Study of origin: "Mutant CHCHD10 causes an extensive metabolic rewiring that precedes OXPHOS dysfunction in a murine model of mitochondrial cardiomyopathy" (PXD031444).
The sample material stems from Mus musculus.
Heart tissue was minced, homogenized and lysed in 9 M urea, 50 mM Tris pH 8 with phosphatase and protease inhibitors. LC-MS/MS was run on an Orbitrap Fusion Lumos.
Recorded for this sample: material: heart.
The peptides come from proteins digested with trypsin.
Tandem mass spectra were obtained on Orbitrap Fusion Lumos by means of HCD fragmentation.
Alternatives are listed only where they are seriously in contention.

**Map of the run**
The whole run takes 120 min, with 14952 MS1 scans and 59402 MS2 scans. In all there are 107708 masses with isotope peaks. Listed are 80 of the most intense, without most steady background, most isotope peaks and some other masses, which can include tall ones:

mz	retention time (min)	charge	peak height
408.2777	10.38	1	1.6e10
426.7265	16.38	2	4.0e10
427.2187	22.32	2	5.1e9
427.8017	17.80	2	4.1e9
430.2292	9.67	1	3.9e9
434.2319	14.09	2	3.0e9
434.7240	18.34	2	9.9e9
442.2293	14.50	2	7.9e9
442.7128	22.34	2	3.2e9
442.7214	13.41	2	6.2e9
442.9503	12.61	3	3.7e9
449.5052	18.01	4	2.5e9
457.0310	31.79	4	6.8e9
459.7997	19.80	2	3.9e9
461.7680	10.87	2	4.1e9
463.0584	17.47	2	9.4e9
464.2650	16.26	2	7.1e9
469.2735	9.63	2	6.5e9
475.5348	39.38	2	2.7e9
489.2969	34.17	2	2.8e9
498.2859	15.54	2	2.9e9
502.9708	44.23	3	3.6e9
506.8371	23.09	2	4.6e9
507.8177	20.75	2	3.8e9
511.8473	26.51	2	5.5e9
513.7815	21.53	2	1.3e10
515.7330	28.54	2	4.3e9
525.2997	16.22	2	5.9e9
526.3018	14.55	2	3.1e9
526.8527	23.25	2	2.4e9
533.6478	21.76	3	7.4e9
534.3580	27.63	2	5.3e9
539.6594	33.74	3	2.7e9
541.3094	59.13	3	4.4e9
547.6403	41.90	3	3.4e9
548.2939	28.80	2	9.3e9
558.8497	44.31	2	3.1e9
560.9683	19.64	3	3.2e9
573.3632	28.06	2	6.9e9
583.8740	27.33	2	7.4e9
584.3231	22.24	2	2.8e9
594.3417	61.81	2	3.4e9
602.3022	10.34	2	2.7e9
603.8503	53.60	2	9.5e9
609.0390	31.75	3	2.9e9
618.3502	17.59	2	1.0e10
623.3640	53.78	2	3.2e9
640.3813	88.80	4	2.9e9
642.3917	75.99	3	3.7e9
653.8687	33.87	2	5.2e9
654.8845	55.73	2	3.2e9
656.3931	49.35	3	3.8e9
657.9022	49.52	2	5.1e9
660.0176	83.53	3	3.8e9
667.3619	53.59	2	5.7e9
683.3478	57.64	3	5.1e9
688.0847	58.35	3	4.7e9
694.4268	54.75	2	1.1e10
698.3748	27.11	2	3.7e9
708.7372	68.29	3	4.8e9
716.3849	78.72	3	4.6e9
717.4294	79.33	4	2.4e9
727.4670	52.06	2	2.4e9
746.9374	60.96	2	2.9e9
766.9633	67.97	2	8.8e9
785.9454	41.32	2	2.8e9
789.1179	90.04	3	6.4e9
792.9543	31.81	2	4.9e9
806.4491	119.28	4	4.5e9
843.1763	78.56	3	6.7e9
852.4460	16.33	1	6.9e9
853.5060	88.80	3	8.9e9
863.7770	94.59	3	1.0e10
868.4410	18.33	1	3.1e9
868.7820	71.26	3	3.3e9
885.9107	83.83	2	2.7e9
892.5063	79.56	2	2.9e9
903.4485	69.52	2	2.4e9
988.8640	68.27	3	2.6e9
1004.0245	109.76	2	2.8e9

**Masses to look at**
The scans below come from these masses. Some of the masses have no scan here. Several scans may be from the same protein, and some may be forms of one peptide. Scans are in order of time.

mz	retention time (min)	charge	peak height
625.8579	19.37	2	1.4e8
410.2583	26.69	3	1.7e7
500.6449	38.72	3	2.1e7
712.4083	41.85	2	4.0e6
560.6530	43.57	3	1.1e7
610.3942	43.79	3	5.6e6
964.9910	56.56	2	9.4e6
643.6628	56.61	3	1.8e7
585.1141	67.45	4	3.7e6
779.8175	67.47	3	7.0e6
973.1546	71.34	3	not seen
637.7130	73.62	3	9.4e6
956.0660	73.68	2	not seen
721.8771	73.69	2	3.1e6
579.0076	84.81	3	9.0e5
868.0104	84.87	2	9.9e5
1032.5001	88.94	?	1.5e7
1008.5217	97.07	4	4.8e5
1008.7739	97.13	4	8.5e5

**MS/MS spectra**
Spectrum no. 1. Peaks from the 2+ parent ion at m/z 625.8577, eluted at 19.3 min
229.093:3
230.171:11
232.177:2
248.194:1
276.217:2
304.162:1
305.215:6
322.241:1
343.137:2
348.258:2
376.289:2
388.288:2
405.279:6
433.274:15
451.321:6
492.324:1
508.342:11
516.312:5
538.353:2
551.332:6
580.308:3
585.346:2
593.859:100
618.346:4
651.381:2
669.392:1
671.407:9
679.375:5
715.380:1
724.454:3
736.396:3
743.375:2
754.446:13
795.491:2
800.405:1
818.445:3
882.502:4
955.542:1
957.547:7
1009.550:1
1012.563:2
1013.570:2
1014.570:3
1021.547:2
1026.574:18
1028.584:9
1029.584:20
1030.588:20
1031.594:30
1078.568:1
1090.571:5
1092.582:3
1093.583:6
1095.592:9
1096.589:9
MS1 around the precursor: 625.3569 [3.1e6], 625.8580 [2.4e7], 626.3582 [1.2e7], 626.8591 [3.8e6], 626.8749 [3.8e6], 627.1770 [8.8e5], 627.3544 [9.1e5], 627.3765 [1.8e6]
Peak annotations: 229.093 b2, 305.215 cleaved tag, 343.137 b3, 451.321 y1, 538.353 y2, 724.454 y4, 795.491 y5
Likeliest peptide: NNNLAVSSK(+304.21) [moderate, 80%]; or something else [very low, 20%]
From: V-type proton ATPase subunit C 1 (Atp6v1c1, Q9Z1G3), if the peptide is right

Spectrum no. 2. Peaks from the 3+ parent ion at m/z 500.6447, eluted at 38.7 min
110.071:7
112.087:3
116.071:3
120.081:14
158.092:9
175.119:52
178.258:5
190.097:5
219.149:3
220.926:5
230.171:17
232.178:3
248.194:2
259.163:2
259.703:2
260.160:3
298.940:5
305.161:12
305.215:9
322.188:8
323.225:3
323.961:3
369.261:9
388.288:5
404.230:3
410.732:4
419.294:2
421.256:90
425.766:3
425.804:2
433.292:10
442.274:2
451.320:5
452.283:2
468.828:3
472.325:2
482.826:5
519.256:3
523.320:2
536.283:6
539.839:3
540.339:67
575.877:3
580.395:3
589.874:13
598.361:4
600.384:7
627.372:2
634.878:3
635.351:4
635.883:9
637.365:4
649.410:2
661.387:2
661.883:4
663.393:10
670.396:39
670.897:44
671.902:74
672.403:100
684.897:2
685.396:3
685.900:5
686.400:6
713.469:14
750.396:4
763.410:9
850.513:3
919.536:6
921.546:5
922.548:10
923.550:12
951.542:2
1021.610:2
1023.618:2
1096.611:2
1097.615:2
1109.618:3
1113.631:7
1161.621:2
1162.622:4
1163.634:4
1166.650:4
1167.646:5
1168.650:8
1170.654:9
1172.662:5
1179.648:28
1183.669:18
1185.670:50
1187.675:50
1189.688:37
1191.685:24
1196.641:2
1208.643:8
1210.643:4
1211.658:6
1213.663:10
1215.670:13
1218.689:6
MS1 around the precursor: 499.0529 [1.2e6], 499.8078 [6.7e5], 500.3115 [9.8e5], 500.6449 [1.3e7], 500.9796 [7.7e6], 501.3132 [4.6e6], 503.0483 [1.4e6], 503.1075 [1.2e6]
Peak annotations: 112.087 Imm-R-NH3, 120.081 Imm-F, 158.092 y1-NH3, 175.119 y1, 305.161 y2-NH3, 305.215 cleaved tag, 322.188 y2, 369.261 b1 2+, 404.230 y3-NH3, 421.256 y3, 433.292 b2 2+, 482.826 b3 2+, 519.256 y4-NH3, 536.283 y4, 540.339 b4 2+, 589.874 b5 2+, 635.351 y5, 763.410 y6
Likeliest peptide: (+304.21)-K(+304.21)QVDVFR [very high, 99%]
From: Proteasome activator complex subunit 2 (Psme2, P97372)

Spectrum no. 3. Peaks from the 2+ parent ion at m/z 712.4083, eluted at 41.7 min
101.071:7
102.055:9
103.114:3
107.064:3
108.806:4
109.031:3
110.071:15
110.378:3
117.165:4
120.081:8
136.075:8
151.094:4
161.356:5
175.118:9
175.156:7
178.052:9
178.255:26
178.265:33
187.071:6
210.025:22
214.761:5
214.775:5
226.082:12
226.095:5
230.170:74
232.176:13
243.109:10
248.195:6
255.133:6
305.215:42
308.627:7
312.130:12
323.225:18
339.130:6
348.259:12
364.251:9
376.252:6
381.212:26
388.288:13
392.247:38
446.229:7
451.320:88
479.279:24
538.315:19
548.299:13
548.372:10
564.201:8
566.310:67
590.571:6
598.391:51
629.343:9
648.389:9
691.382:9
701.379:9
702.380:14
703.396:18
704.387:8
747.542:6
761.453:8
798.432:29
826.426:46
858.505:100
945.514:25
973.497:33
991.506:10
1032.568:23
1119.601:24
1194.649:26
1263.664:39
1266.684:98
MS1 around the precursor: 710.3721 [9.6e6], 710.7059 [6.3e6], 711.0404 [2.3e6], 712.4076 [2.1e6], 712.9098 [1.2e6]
Peak annotations: 120.081 Imm-F, 136.075 Imm-Y, 305.215 cleaved tag, 364.251 a1, 392.247 b1, 451.320 y1, 479.279 b2, 538.315 a3, 548.299 b3-H2O, 566.310 b3, 598.391 y2, 761.453 y3, 798.432 a5, 826.426 b5, 858.505 y4, 973.497 b6, 1032.568 y6
Likeliest peptide: (+304.21)-SSSPYFK(+304.21) [very high, 99%]
From: Sorting nexin-9 (Snx9, Q91VH2) (or a close relative)

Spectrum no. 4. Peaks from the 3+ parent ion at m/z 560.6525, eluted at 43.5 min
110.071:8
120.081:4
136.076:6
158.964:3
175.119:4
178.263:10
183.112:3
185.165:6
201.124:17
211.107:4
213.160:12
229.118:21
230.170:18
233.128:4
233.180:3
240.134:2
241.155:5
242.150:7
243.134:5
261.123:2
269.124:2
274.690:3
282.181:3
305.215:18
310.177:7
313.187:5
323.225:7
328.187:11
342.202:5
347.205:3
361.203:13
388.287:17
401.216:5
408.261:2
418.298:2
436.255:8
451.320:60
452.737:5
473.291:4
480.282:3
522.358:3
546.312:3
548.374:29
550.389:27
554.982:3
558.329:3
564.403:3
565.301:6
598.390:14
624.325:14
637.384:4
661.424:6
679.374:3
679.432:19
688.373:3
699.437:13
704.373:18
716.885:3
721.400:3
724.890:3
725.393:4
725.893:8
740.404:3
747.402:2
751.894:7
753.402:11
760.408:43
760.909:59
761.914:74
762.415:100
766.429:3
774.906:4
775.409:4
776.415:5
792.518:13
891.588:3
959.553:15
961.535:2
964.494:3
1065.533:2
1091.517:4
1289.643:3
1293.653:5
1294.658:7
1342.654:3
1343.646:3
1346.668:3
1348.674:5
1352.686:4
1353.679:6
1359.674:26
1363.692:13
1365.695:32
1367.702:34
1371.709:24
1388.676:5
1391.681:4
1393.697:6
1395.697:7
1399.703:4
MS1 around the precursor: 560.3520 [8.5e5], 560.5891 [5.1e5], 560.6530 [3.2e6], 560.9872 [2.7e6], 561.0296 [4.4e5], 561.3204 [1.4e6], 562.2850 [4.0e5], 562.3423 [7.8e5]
Peak annotations: 120.081 Imm-F, 136.076 Imm-Y, 305.215 cleaved tag, 361.203 b3 2+, 401.216 b4-NH3 2+, 408.261 a1, 436.255 b1, 451.320 y1, 480.282 y5 2+, 554.982 p-NH3 3+, 558.329 y6 2+, 565.301 b2, 598.390 y2, 699.437 y3, 704.373 b3-NH3, 721.400 b3, 959.553 y5, 964.494 b5-NH3, 1065.533 b6-NH3
Likeliest peptide: (+304.21)-MERPYTFK(+304.21) [very high, 99%]
From: E3 ubiquitin-protein ligase NEDD4 (Nedd4, P46935) (or a close relative)

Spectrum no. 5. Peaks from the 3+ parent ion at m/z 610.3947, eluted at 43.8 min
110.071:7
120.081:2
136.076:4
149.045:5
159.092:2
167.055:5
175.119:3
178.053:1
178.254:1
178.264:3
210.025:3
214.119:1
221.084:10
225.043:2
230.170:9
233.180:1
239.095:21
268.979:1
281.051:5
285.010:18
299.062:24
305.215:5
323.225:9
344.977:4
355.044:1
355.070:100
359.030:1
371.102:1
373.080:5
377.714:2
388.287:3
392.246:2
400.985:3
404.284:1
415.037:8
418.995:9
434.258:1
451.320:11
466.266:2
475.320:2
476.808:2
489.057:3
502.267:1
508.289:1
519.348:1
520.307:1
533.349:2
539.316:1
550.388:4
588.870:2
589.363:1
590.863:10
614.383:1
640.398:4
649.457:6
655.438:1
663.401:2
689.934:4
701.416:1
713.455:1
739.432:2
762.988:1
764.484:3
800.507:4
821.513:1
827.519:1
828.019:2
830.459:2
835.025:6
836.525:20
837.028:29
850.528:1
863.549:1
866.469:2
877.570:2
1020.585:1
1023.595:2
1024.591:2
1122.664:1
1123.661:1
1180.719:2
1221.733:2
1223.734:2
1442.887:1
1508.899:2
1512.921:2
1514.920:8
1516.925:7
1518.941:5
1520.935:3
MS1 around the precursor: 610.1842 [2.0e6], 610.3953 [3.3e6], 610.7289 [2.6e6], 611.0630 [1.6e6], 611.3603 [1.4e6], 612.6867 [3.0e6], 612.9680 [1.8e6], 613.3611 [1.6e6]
Peak annotations: 305.215 cleaved tag, 392.246 b1, 451.320 y1, 476.808 b3 2+, 520.307 b2, 533.349 b4 2+, 550.388 y2, 590.863 b5 2+, 640.398 b6 2+, 649.457 y3, 655.438 y6 2+, 689.934 b7 2+, 764.484 y4, 877.570 y5, 1180.719 b5
Likeliest peptide: (+304.21)-SQK(+304.21)LDVVK(+304.21) [high, 90%]
From: N-alpha-acetyltransferase 25, NatB auxiliary subunit (Naa25, Q8BWZ3)

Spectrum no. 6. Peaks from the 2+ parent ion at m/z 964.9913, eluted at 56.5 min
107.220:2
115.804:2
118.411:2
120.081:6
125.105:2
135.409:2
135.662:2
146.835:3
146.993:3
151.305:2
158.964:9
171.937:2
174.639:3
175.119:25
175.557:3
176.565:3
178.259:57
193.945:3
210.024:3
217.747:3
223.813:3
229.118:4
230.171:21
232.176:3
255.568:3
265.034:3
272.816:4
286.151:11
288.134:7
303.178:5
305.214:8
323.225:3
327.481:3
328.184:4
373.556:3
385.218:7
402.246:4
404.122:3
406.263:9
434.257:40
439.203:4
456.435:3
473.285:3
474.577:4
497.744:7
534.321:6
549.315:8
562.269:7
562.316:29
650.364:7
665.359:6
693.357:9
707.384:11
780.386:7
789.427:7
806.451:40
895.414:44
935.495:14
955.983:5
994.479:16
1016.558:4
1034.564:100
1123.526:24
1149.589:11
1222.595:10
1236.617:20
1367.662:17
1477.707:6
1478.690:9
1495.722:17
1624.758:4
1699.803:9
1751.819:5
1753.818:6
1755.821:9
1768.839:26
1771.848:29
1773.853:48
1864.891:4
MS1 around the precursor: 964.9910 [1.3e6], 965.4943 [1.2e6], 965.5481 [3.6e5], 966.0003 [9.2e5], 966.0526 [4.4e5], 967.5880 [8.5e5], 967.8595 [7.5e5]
Peak annotations: 120.081 Imm-F, 175.119 y1, 229.118 int. VE, 286.151 y2-NH3, 303.178 y2, 305.214 cleaved tag, 385.218 y3-NH3, 402.246 y3, 406.263 a1, 434.257 b1, 534.321 a2, 549.315 y4, 562.316 b2, 650.364 y5, 665.359 a3, 693.357 b3, 707.384 y6, 780.386 b4, 789.427 y7-NH3, 806.451 y7, 895.414 b5, 935.495 y8, 955.983 p-H2O 2+, 994.479 b6, 1016.558 y9-H2O, 1034.564 y9, 1123.526 b7, 1149.589 y10, 1222.595 b8, 1236.617 y11, 1367.662 y12, 1477.707 y13-H2O, 1478.690 y13-NH3, 1495.722 y13
Likeliest peptide: (+304.21)-EQMSDVEVGTFVQR [very high, 99%]
From: Enoyl-CoA hydratase domain-containing protein 2, mitochondrial (Echdc2, Q3TLP5)

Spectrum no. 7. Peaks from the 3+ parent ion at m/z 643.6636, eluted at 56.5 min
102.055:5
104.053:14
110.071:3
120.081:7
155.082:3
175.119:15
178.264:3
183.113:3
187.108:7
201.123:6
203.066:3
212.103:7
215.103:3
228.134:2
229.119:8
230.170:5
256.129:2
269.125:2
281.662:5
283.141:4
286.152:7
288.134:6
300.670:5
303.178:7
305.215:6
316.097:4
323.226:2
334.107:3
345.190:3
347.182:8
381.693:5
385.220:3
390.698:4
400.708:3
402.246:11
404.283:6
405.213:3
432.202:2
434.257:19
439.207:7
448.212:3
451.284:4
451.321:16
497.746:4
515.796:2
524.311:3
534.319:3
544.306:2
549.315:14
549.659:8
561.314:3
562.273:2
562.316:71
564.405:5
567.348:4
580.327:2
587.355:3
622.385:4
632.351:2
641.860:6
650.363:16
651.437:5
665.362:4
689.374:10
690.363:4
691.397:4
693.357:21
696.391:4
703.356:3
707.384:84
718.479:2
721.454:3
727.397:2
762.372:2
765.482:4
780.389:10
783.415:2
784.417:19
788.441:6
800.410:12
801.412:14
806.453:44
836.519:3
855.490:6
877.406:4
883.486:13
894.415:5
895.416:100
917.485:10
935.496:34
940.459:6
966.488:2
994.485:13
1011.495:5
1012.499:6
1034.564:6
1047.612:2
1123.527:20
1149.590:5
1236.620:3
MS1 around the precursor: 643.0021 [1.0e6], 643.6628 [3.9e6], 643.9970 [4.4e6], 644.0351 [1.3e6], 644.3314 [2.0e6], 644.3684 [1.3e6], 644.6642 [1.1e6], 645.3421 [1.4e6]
The same neutral mass as scan 6, in a different charge state and at about the same time. Shared peaks include scan 6's y4, y5, y6, y7, y8, y9, y10 and y11.
Peak annotations: 102.055 Imm-E, 104.053 Imm-M, 120.081 Imm-F, 175.119 y1, 187.108 int. DV-CO, 201.123 int. VE-CO, 203.066 int. SD, 215.103 int. DV, 228.134 int. VQ, 229.119 int. VE, 286.152 y2-NH3, 303.178 y2, 305.215 cleaved tag, 316.097 int. MSD-H2O, 334.107 int. MSD, 345.190 y6-H2O 2+, 385.220 y3-NH3, 402.246 y3, 405.213 int. VGTF, 434.257 b1, 534.319 a2, 544.306 b2-H2O, 549.315 y4, 562.316 b2, 632.351 y5-H2O, 650.363 y5, 665.362 a3, 689.374 y6-H2O, 690.363 y6-NH3, 693.357 b3, 707.384 y6, 762.372 b4-H2O, 780.389 b4, 788.441 y7-H2O, 806.453 y7, 877.406 b5-H2O, 895.416 b5, 917.485 y8-H2O, 935.496 y8, 966.488 a6, 994.485 b6, 1034.564 y9, 1123.527 b7, 1149.590 y10, 1236.620 y11
Likeliest peptide: (+304.21)-EQMSDVEVGTFVQR [very high, 99%]
From: Enoyl-CoA hydratase domain-containing protein 2, mitochondrial (Echdc2, Q3TLP5)

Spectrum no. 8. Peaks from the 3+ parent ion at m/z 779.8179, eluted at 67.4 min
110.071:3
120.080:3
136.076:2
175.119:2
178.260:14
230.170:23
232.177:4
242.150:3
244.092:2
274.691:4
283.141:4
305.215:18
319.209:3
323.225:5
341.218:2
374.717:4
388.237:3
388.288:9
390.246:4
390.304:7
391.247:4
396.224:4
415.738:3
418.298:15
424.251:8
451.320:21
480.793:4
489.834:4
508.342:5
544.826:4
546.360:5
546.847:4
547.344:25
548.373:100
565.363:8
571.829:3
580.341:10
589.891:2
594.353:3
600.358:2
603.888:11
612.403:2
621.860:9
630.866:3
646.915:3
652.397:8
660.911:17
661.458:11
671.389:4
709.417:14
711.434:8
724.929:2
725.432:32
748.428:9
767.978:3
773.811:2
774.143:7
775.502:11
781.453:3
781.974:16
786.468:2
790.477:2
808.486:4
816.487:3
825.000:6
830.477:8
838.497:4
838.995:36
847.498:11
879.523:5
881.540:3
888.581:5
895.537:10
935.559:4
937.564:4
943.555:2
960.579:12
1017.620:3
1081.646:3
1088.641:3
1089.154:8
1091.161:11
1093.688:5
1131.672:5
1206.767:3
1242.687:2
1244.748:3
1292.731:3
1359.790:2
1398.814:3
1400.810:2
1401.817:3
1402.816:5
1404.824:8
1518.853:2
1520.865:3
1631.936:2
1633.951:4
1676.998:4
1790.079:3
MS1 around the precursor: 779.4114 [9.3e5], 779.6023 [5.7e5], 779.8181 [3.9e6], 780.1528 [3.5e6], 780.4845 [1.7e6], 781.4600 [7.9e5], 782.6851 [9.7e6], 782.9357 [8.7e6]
Peak annotations: 244.092 int. NE, 274.691 y2 2+, 305.215 cleaved tag, 341.218 int. LNL, 390.304 a1, 418.298 b1, 451.320 y1, 489.834 b3 2+, 546.360 b2, 547.344 b4 2+, 548.373 y2, 603.888 b5 2+, 652.397 b6-NH3 2+, 660.911 b6 2+, 661.458 y3, 671.389 y9-H2O 2+, 725.432 b7 2+, 773.811 p-H2O 3+, 774.143 p-NH3 3+, 775.502 y4, 781.974 b8 2+, 830.477 b9-NH3 2+, 838.995 b9 2+, 888.581 y5, 895.537 b10 2+, 935.559 b11-NH3 2+, 960.579 y11 2+, 1017.620 y6, 1093.688 b4, 1131.672 y7, 1206.767 b5, 1244.748 y8, 1359.790 y9, 1676.998 b9, 1790.079 b10
Likeliest peptide: (+304.21)-IQK(+304.21)DINELNLPK(+304.21) [very high, 99%]
From: NEDD8-conjugating enzyme Ubc12 (Ube2m, P61082)

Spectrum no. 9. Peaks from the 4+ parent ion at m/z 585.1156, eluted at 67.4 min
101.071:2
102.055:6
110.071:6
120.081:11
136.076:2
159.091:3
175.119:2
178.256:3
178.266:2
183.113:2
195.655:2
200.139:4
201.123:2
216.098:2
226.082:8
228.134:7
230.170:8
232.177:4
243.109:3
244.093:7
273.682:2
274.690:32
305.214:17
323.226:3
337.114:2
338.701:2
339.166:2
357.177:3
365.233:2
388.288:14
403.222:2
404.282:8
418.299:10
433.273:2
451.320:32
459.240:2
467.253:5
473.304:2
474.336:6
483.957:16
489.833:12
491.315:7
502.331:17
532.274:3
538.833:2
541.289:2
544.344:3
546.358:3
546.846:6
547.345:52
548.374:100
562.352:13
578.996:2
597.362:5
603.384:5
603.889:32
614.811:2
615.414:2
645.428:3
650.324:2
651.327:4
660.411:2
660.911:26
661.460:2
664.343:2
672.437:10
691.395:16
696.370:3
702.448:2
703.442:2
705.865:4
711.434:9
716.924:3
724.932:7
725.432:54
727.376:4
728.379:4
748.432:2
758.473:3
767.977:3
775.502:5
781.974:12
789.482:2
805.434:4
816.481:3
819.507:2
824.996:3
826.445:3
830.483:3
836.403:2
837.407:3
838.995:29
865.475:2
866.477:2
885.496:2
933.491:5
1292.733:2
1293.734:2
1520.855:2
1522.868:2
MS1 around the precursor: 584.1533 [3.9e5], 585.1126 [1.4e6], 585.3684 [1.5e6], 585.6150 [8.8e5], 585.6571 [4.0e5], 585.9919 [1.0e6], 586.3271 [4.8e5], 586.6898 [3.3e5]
The same neutral mass as scan 8, at another charge and at about the same time. The peaks in common include scan 8's b7 2+, b8 2+, b9 2+, y1, y2, y2 2+, y3 and y4.
Peak annotations: 101.071 Imm-Q, 102.055 Imm-E, 200.139 int. IN-CO, 216.098 int. NE-CO, 226.082 int. NE-H2O, 228.134 int. IN, 244.093 int. NE, 274.690 y2 2+, 305.214 cleaved tag, 339.166 int. INE-H2O, 357.177 int. INE, 418.299 b1, 451.320 y1, 489.833 b3 2+, 538.833 b4-NH3 2+, 546.358 b2, 547.345 b4 2+, 548.374 y2, 603.889 b5 2+, 660.911 b6 2+, 661.460 y3, 716.924 b7-NH3 2+, 725.432 b7 2+, 758.473 y4-NH3, 775.502 y4, 781.974 b8 2+, 789.482 int. QK(+304.21)DI, 830.483 b9-NH3 2+, 838.995 b9 2+
Likeliest peptide: (+304.21)-IQK(+304.21)DINELNLPK(+304.21) [very high, 99%]
From: NEDD8-conjugating enzyme Ubc12 (Ube2m, P61082)

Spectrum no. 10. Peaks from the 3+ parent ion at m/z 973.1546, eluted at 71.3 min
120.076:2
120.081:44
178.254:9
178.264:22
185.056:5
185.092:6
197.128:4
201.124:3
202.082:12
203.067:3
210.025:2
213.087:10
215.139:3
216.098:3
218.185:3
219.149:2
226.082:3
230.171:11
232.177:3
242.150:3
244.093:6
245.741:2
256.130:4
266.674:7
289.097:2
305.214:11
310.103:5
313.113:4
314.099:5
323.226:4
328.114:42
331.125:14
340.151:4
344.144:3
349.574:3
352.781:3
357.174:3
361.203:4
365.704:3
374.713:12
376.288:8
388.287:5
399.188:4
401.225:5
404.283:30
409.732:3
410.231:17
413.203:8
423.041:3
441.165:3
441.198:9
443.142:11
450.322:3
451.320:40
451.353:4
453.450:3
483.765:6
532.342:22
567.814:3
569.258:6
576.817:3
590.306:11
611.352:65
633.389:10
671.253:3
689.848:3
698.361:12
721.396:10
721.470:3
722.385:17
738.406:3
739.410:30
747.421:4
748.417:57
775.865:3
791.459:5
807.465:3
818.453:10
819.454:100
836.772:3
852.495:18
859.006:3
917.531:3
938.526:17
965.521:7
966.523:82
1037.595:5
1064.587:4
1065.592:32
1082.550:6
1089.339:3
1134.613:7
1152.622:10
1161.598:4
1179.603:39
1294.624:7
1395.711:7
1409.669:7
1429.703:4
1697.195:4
Peak annotations: 120.081 Imm-F, 185.092 int. DP-CO, 202.082 int. SN, 213.087 int. DP, 216.098 int. NE-CO, 226.082 int. NE-H2O, 242.150 int. LQ, 244.093 int. NE, 289.097 int. QC(+57.02), 305.214 cleaved tag, 313.113 int. SNE-H2O, 328.114 int. DDP, 331.125 int. SNE, 344.144 int. LDD, 376.288 a1, 404.283 b1, 441.198 int. LDDP, 443.142 int. DDPD, 451.320 y1, 532.342 b2, 569.258 int. PDDLQ, 590.306 y7 2+, 611.352 y2, 633.389 b3, 721.396 y3-H2O, 722.385 y3-NH3, 739.410 y3, 748.417 b4, 791.459 a5, 819.454 b5, 852.495 y4, 938.526 a6, 966.523 b6, 1037.595 a7, 1065.592 b7, 1082.550 y6, 1134.613 b8-H2O, 1152.622 b8, 1161.598 y7-H2O, 1179.603 y7, 1294.624 y8, 1395.711 b10
Likeliest peptide: (+304.21)-VQTDAFVSNELDDPDDLQC(+57.02)K(+304.21) [very high, 99%]
From: Translation initiation factor eIF2B subunit delta (Eif2b4, Q61749)

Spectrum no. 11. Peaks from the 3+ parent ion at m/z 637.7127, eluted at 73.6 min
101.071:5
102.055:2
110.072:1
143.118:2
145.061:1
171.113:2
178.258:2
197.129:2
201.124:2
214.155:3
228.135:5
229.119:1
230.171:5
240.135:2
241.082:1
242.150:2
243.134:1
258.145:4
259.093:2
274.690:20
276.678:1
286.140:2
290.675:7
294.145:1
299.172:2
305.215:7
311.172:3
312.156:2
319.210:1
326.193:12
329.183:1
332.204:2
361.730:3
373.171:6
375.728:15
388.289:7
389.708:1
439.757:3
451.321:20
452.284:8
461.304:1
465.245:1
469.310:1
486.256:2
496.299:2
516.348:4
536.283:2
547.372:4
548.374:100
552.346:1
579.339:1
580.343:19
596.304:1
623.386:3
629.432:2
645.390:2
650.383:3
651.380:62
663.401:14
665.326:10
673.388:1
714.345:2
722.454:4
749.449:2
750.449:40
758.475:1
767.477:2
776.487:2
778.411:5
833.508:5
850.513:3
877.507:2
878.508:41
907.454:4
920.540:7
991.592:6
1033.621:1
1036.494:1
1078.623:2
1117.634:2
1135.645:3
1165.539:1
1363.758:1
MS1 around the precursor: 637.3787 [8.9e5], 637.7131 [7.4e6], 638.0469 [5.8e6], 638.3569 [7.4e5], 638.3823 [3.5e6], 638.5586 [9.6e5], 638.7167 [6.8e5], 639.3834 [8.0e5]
Peak annotations: 101.071 Imm-Q, 143.118 int. AV-CO, 145.061 int. SG, 171.113 int. AV, 201.124 int. IS, 214.155 int. QI-CO, 228.135 int. VQ, 229.119 int. LD, 240.135 int. ISG-H2O, 242.150 int. QI, 258.145 int. ISG, 274.690 y2 2+, 286.140 int. GLD, 299.172 int. QAV, 305.215 cleaved tag, 311.172 int. QIS-H2O, 329.183 int. QIS, 332.204 y3 2+, 373.171 int. SGLD, 451.321 y1, 452.284 b1, 548.374 y2, 552.346 a2, 580.343 b2, 623.386 a3, 645.390 y3-H2O, 651.380 b3, 663.401 y3, 722.454 a4, 750.449 b4, 758.475 y4-H2O, 776.487 y4, 833.508 y5, 850.513 a5, 878.508 b5, 920.540 y6, 991.592 b6, 1033.621 y7, 1078.623 b7, 1117.634 b8-H2O, 1135.645 b8, 1363.758 b10
Likeliest peptide: (+304.21)-FQAVQISGLDPK(+304.21) [very high, 99%]
From: Peptide deformylase, mitochondrial (Pdf, S4R2K0)

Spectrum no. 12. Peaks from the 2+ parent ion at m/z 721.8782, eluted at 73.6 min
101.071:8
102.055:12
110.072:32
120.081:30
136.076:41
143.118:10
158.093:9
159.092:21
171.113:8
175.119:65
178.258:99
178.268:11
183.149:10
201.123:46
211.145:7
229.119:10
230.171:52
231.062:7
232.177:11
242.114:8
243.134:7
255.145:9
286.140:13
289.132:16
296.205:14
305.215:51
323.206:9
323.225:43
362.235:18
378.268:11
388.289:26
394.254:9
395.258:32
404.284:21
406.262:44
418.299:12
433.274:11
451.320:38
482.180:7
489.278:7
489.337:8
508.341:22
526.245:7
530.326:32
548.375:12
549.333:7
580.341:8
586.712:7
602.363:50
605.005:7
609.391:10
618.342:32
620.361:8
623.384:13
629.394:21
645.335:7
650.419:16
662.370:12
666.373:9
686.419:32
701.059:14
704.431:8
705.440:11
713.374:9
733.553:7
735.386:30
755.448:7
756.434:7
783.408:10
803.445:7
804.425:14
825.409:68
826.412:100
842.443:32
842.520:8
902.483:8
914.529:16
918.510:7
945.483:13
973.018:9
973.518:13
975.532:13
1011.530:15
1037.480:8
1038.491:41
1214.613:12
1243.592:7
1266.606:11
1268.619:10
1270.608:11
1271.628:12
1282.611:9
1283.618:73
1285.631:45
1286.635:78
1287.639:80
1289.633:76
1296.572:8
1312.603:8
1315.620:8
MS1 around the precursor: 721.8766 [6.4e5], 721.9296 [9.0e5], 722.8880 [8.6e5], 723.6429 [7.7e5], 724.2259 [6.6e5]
Peak annotations: 136.076 Imm-Y, 158.093 y1-NH3, 159.092 Imm-W, 175.119 y1, 289.132 y2-NH3, 305.215 cleaved tag, 378.268 a1, 406.262 b1, 526.245 y4, 618.342 b3, 804.425 b4, 825.409 y6, 1037.480 y8
Likeliest peptide: (+304.21)-TPDWLGYMR [low, 55%]; or something else [low, 45%]
From: Phosphofurin acidic cluster sorting protein 1 (Pacs1, Q8K212) (or a close relative), if the peptide is right

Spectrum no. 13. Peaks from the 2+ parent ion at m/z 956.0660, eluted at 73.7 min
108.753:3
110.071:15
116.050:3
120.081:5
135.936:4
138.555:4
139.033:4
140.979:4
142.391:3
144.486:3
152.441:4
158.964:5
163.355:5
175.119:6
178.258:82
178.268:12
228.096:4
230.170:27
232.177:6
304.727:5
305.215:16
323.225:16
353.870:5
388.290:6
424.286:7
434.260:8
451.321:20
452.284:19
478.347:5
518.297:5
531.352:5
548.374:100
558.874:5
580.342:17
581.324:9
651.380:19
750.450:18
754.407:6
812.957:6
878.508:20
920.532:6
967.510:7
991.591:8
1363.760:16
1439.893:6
The same neutral mass as scan 11, at another charge and at about the same time. Recurring here: scan 11's b3, b4, b5, b6, b10, y1, y2 and y6.
Peak annotations: 120.081 Imm-F, 305.215 cleaved tag, 424.286 a1, 451.321 y1, 452.284 b1, 531.352 y2-NH3, 548.374 y2, 580.342 b2, 651.380 b3, 750.450 b4, 878.508 b5, 920.532 y6, 991.591 b6, 1363.760 b10
Likeliest peptide: (+304.21)-FQAVQISGLDPK(+304.21) [very high, 99%]
From: Peptide deformylase, mitochondrial (Pdf, S4R2K0)

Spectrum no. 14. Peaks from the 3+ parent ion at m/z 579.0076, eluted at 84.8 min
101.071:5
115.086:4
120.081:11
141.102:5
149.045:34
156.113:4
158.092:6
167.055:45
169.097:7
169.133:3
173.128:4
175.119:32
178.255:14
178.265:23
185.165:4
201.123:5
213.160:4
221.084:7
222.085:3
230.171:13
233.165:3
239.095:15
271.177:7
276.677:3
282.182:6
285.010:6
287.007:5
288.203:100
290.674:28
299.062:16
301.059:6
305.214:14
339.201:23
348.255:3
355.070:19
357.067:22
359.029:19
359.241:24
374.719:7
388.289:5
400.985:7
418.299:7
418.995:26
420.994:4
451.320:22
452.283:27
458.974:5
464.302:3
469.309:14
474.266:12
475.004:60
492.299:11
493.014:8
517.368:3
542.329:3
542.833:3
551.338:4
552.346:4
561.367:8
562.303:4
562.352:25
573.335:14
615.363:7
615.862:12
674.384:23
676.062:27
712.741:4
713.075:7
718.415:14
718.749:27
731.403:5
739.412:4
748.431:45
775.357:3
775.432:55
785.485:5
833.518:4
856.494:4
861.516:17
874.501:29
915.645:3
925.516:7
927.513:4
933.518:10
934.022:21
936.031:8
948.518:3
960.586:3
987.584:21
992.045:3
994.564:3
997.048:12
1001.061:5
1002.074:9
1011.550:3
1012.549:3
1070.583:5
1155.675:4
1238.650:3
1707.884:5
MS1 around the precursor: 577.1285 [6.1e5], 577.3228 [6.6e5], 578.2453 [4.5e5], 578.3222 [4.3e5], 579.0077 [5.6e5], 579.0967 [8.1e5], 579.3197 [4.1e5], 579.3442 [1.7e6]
Peak annotations: 101.071 Imm-Q, 120.081 Imm-F, 158.092 y1-NH3, 175.119 y1, 271.177 y2-NH3, 282.182 int. PAL, 288.203 y2, 305.214 cleaved tag, 359.241 y3, 452.283 b1, 474.266 y4, 552.346 a2, 573.335 y5, 674.384 y6, 731.403 b4-NH3, 748.431 b4, 775.432 y7, 833.518 a5, 856.494 y8-H2O, 861.516 b5, 874.501 y8, 960.586 b6, 987.584 y9, 1155.675 y11
Likeliest peptide: (+304.21)-FQPALVTTVDALR [very high, 99%]
From: Ubiquitin carboxyl-terminal hydrolase 24 (Usp24, B1AY13)

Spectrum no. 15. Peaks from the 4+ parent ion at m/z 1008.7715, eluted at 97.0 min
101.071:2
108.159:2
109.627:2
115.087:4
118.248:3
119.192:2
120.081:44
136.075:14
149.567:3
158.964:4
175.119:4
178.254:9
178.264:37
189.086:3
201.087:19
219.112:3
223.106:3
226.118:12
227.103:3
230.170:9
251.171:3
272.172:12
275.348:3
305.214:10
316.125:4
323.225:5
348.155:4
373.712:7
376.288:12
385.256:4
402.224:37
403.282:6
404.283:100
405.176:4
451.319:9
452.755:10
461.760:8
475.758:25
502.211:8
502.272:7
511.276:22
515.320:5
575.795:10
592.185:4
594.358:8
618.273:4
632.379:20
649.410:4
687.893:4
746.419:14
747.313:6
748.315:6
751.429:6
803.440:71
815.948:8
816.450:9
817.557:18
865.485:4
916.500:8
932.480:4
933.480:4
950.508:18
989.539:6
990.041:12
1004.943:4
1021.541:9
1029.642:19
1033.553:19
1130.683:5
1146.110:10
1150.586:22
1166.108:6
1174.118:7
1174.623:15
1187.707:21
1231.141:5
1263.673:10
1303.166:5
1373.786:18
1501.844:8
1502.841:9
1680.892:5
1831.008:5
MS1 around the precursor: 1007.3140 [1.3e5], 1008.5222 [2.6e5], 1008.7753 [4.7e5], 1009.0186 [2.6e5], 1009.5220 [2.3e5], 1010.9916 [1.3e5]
Peak annotations: 101.071 Imm-Q, 120.081 Imm-F, 136.075 Imm-Y, 175.119 y1, 201.087 int. AE, 219.112 int. FA, 226.118 int. PQ, 272.172 y2, 305.214 cleaved tag, 316.125 int. GSNG, 348.155 int. FAE, 376.288 a1, 385.256 y3, 404.283 b1, 405.176 int. GFAE, 515.320 y6 2+, 594.358 y8 2+, 618.273 int. PMNGFA, 632.379 b3, 746.419 b4, 751.429 y10 2+, 803.440 b5, 815.948 y11 2+, 816.450 y11 2+ iso1, 817.557 y4, 865.485 y12 2+, 933.480 b6-NH3, 950.508 b6, 989.539 y14 2+, 990.041 y14 2+ iso1, 1021.541 b7, 1029.642 y6, 1130.683 y7, 1150.586 b8, 1174.118 y18 2+, 1174.623 y18 2+ iso1, 1187.707 y8, 1231.141 y19 2+, 1263.673 b9, 1303.166 y21 2+, 1373.786 y9, 1501.844 y10, 1502.841 y10 iso1, 1831.008 y13
Likeliest peptide: (+304.21)-VPMNGFAELYGSNGPQSFTVEQWGTPDK(+304.21)LPR as its M+1 isotope [high, 95%]
From: E3 ubiquitin-protein ligase NEDD4 (Nedd4, P46935)

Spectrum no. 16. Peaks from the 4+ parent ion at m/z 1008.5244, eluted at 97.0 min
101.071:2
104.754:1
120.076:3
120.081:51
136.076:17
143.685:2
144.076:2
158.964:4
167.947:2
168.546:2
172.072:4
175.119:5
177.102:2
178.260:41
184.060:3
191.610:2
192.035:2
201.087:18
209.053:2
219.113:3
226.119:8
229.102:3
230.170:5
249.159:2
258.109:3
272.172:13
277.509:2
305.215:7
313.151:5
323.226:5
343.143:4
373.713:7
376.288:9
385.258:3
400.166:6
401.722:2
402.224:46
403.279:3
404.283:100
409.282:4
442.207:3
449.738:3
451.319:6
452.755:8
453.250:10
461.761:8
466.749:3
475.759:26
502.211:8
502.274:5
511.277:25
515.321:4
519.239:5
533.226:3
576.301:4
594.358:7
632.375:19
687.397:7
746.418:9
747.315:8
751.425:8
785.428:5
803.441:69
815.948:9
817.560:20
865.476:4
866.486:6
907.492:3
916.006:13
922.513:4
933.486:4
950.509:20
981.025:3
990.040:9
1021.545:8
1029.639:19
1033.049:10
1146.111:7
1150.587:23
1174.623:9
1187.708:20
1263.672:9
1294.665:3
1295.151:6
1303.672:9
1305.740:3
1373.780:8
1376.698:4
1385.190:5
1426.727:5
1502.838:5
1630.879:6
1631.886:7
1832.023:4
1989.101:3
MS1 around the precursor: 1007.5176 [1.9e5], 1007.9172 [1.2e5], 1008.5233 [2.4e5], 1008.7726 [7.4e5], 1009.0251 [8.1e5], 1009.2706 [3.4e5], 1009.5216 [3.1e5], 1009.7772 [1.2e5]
Peak annotations: 101.071 Imm-Q, 120.081 Imm-F, 136.076 Imm-Y, 144.076 int. NG-CO, 172.072 int. NG, 175.119 y1, 201.087 int. AE, 219.113 int. FA, 226.119 int. PQ, 229.102 int. PM, 258.109 int. EQ, 272.172 y2, 305.215 cleaved tag, 313.151 int. PQS, 343.143 int. PMN, 376.288 a1, 385.258 y3, 400.166 int. PMNG, 404.283 b1, 409.282 y4 2+, 442.207 int. WGTP, 515.321 y6 2+, 594.358 y8 2+, 632.375 b3, 687.397 y9 2+, 746.418 b4, 751.425 y10 2+, 785.428 b5-H2O, 803.441 b5, 815.948 y11 2+, 817.560 y4, 865.476 y12 2+, 907.492 y13-NH3 2+, 916.006 y13 2+, 922.513 a6, 933.486 b6-NH3, 950.509 b6, 981.025 y14-NH3 2+, 1021.545 b7, 1029.639 y6, 1033.049 y15 2+, 1150.587 b8, 1187.708 y8, 1263.672 b9, 1294.665 y21-NH3 2+, 1373.780 y9, 1426.727 b10, 1630.879 y11, 1631.886 y11 iso1
Likeliest peptide: (+304.21)-VPMNGFAELYGSNGPQSFTVEQWGTPDK(+304.21)LPR [very high, 99%]
From: E3 ubiquitin-protein ligase NEDD4 (Nedd4, P46935)

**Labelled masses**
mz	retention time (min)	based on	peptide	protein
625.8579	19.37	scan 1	NNNLAVSSK(+304.21) (uncertain)	Atp6v1c1, if the peptide is right
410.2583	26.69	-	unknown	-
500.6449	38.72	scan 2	(+304.21)-K(+304.21)QVDVFR	Psme2
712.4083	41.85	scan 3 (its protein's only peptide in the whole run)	(+304.21)-SSSPYFK(+304.21)	Snx9 (or a close relative) (rests on one peptide)
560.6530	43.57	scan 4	(+304.21)-MERPYTFK(+304.21)	Nedd4 (or a close relative)
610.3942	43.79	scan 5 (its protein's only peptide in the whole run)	(+304.21)-SQK(+304.21)LDVVK(+304.21)	Naa25 (rests on one peptide)
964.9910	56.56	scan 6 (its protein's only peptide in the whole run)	(+304.21)-EQMSDVEVGTFVQR	Echdc2 (rests on one peptide)
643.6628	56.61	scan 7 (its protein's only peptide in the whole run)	(+304.21)-EQMSDVEVGTFVQR	Echdc2 (rests on one peptide)
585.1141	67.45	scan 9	(+304.21)-IQK(+304.21)DINELNLPK(+304.21)	Ube2m
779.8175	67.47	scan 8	(+304.21)-IQK(+304.21)DINELNLPK(+304.21)	Ube2m
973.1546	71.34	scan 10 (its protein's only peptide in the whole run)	(+304.21)-VQTDAFVSNELDDPDDLQC(+57.02)K(+304.21)	Eif2b4 (rests on one peptide)
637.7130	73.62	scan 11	(+304.21)-FQAVQISGLDPK(+304.21)	Pdf
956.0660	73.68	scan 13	(+304.21)-FQAVQISGLDPK(+304.21)	Pdf
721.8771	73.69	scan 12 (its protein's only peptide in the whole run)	(+304.21)-TPDWLGYMR (uncertain)	Pacs1 (or a close relative), if the peptide is right (rests on one peptide)
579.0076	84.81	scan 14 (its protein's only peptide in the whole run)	(+304.21)-FQPALVTTVDALR	Usp24 (rests on one peptide)
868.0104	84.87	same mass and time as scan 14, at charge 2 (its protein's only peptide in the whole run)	(+304.21)-FQPALVTTVDALR	Usp24 (rests on one peptide)
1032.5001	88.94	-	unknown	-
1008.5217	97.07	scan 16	(+304.21)-VPMNGFAELYGSNGPQSFTVEQWGTPDK(+304.21)LPR	Nedd4
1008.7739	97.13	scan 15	(+304.21)-VPMNGFAELYGSNGPQSFTVEQWGTPDK(+304.21)LPR as its M+1 isotope	Nedd4

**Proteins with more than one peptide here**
- Scans 4, 15 and 16: 2 peptides of E3 ubiquitin-protein ligase NEDD4 (Nedd4, P46935). These scans cover residues 179-186 and 820-850 of its 887 residues. 1 of the peptides could also come from a close relative.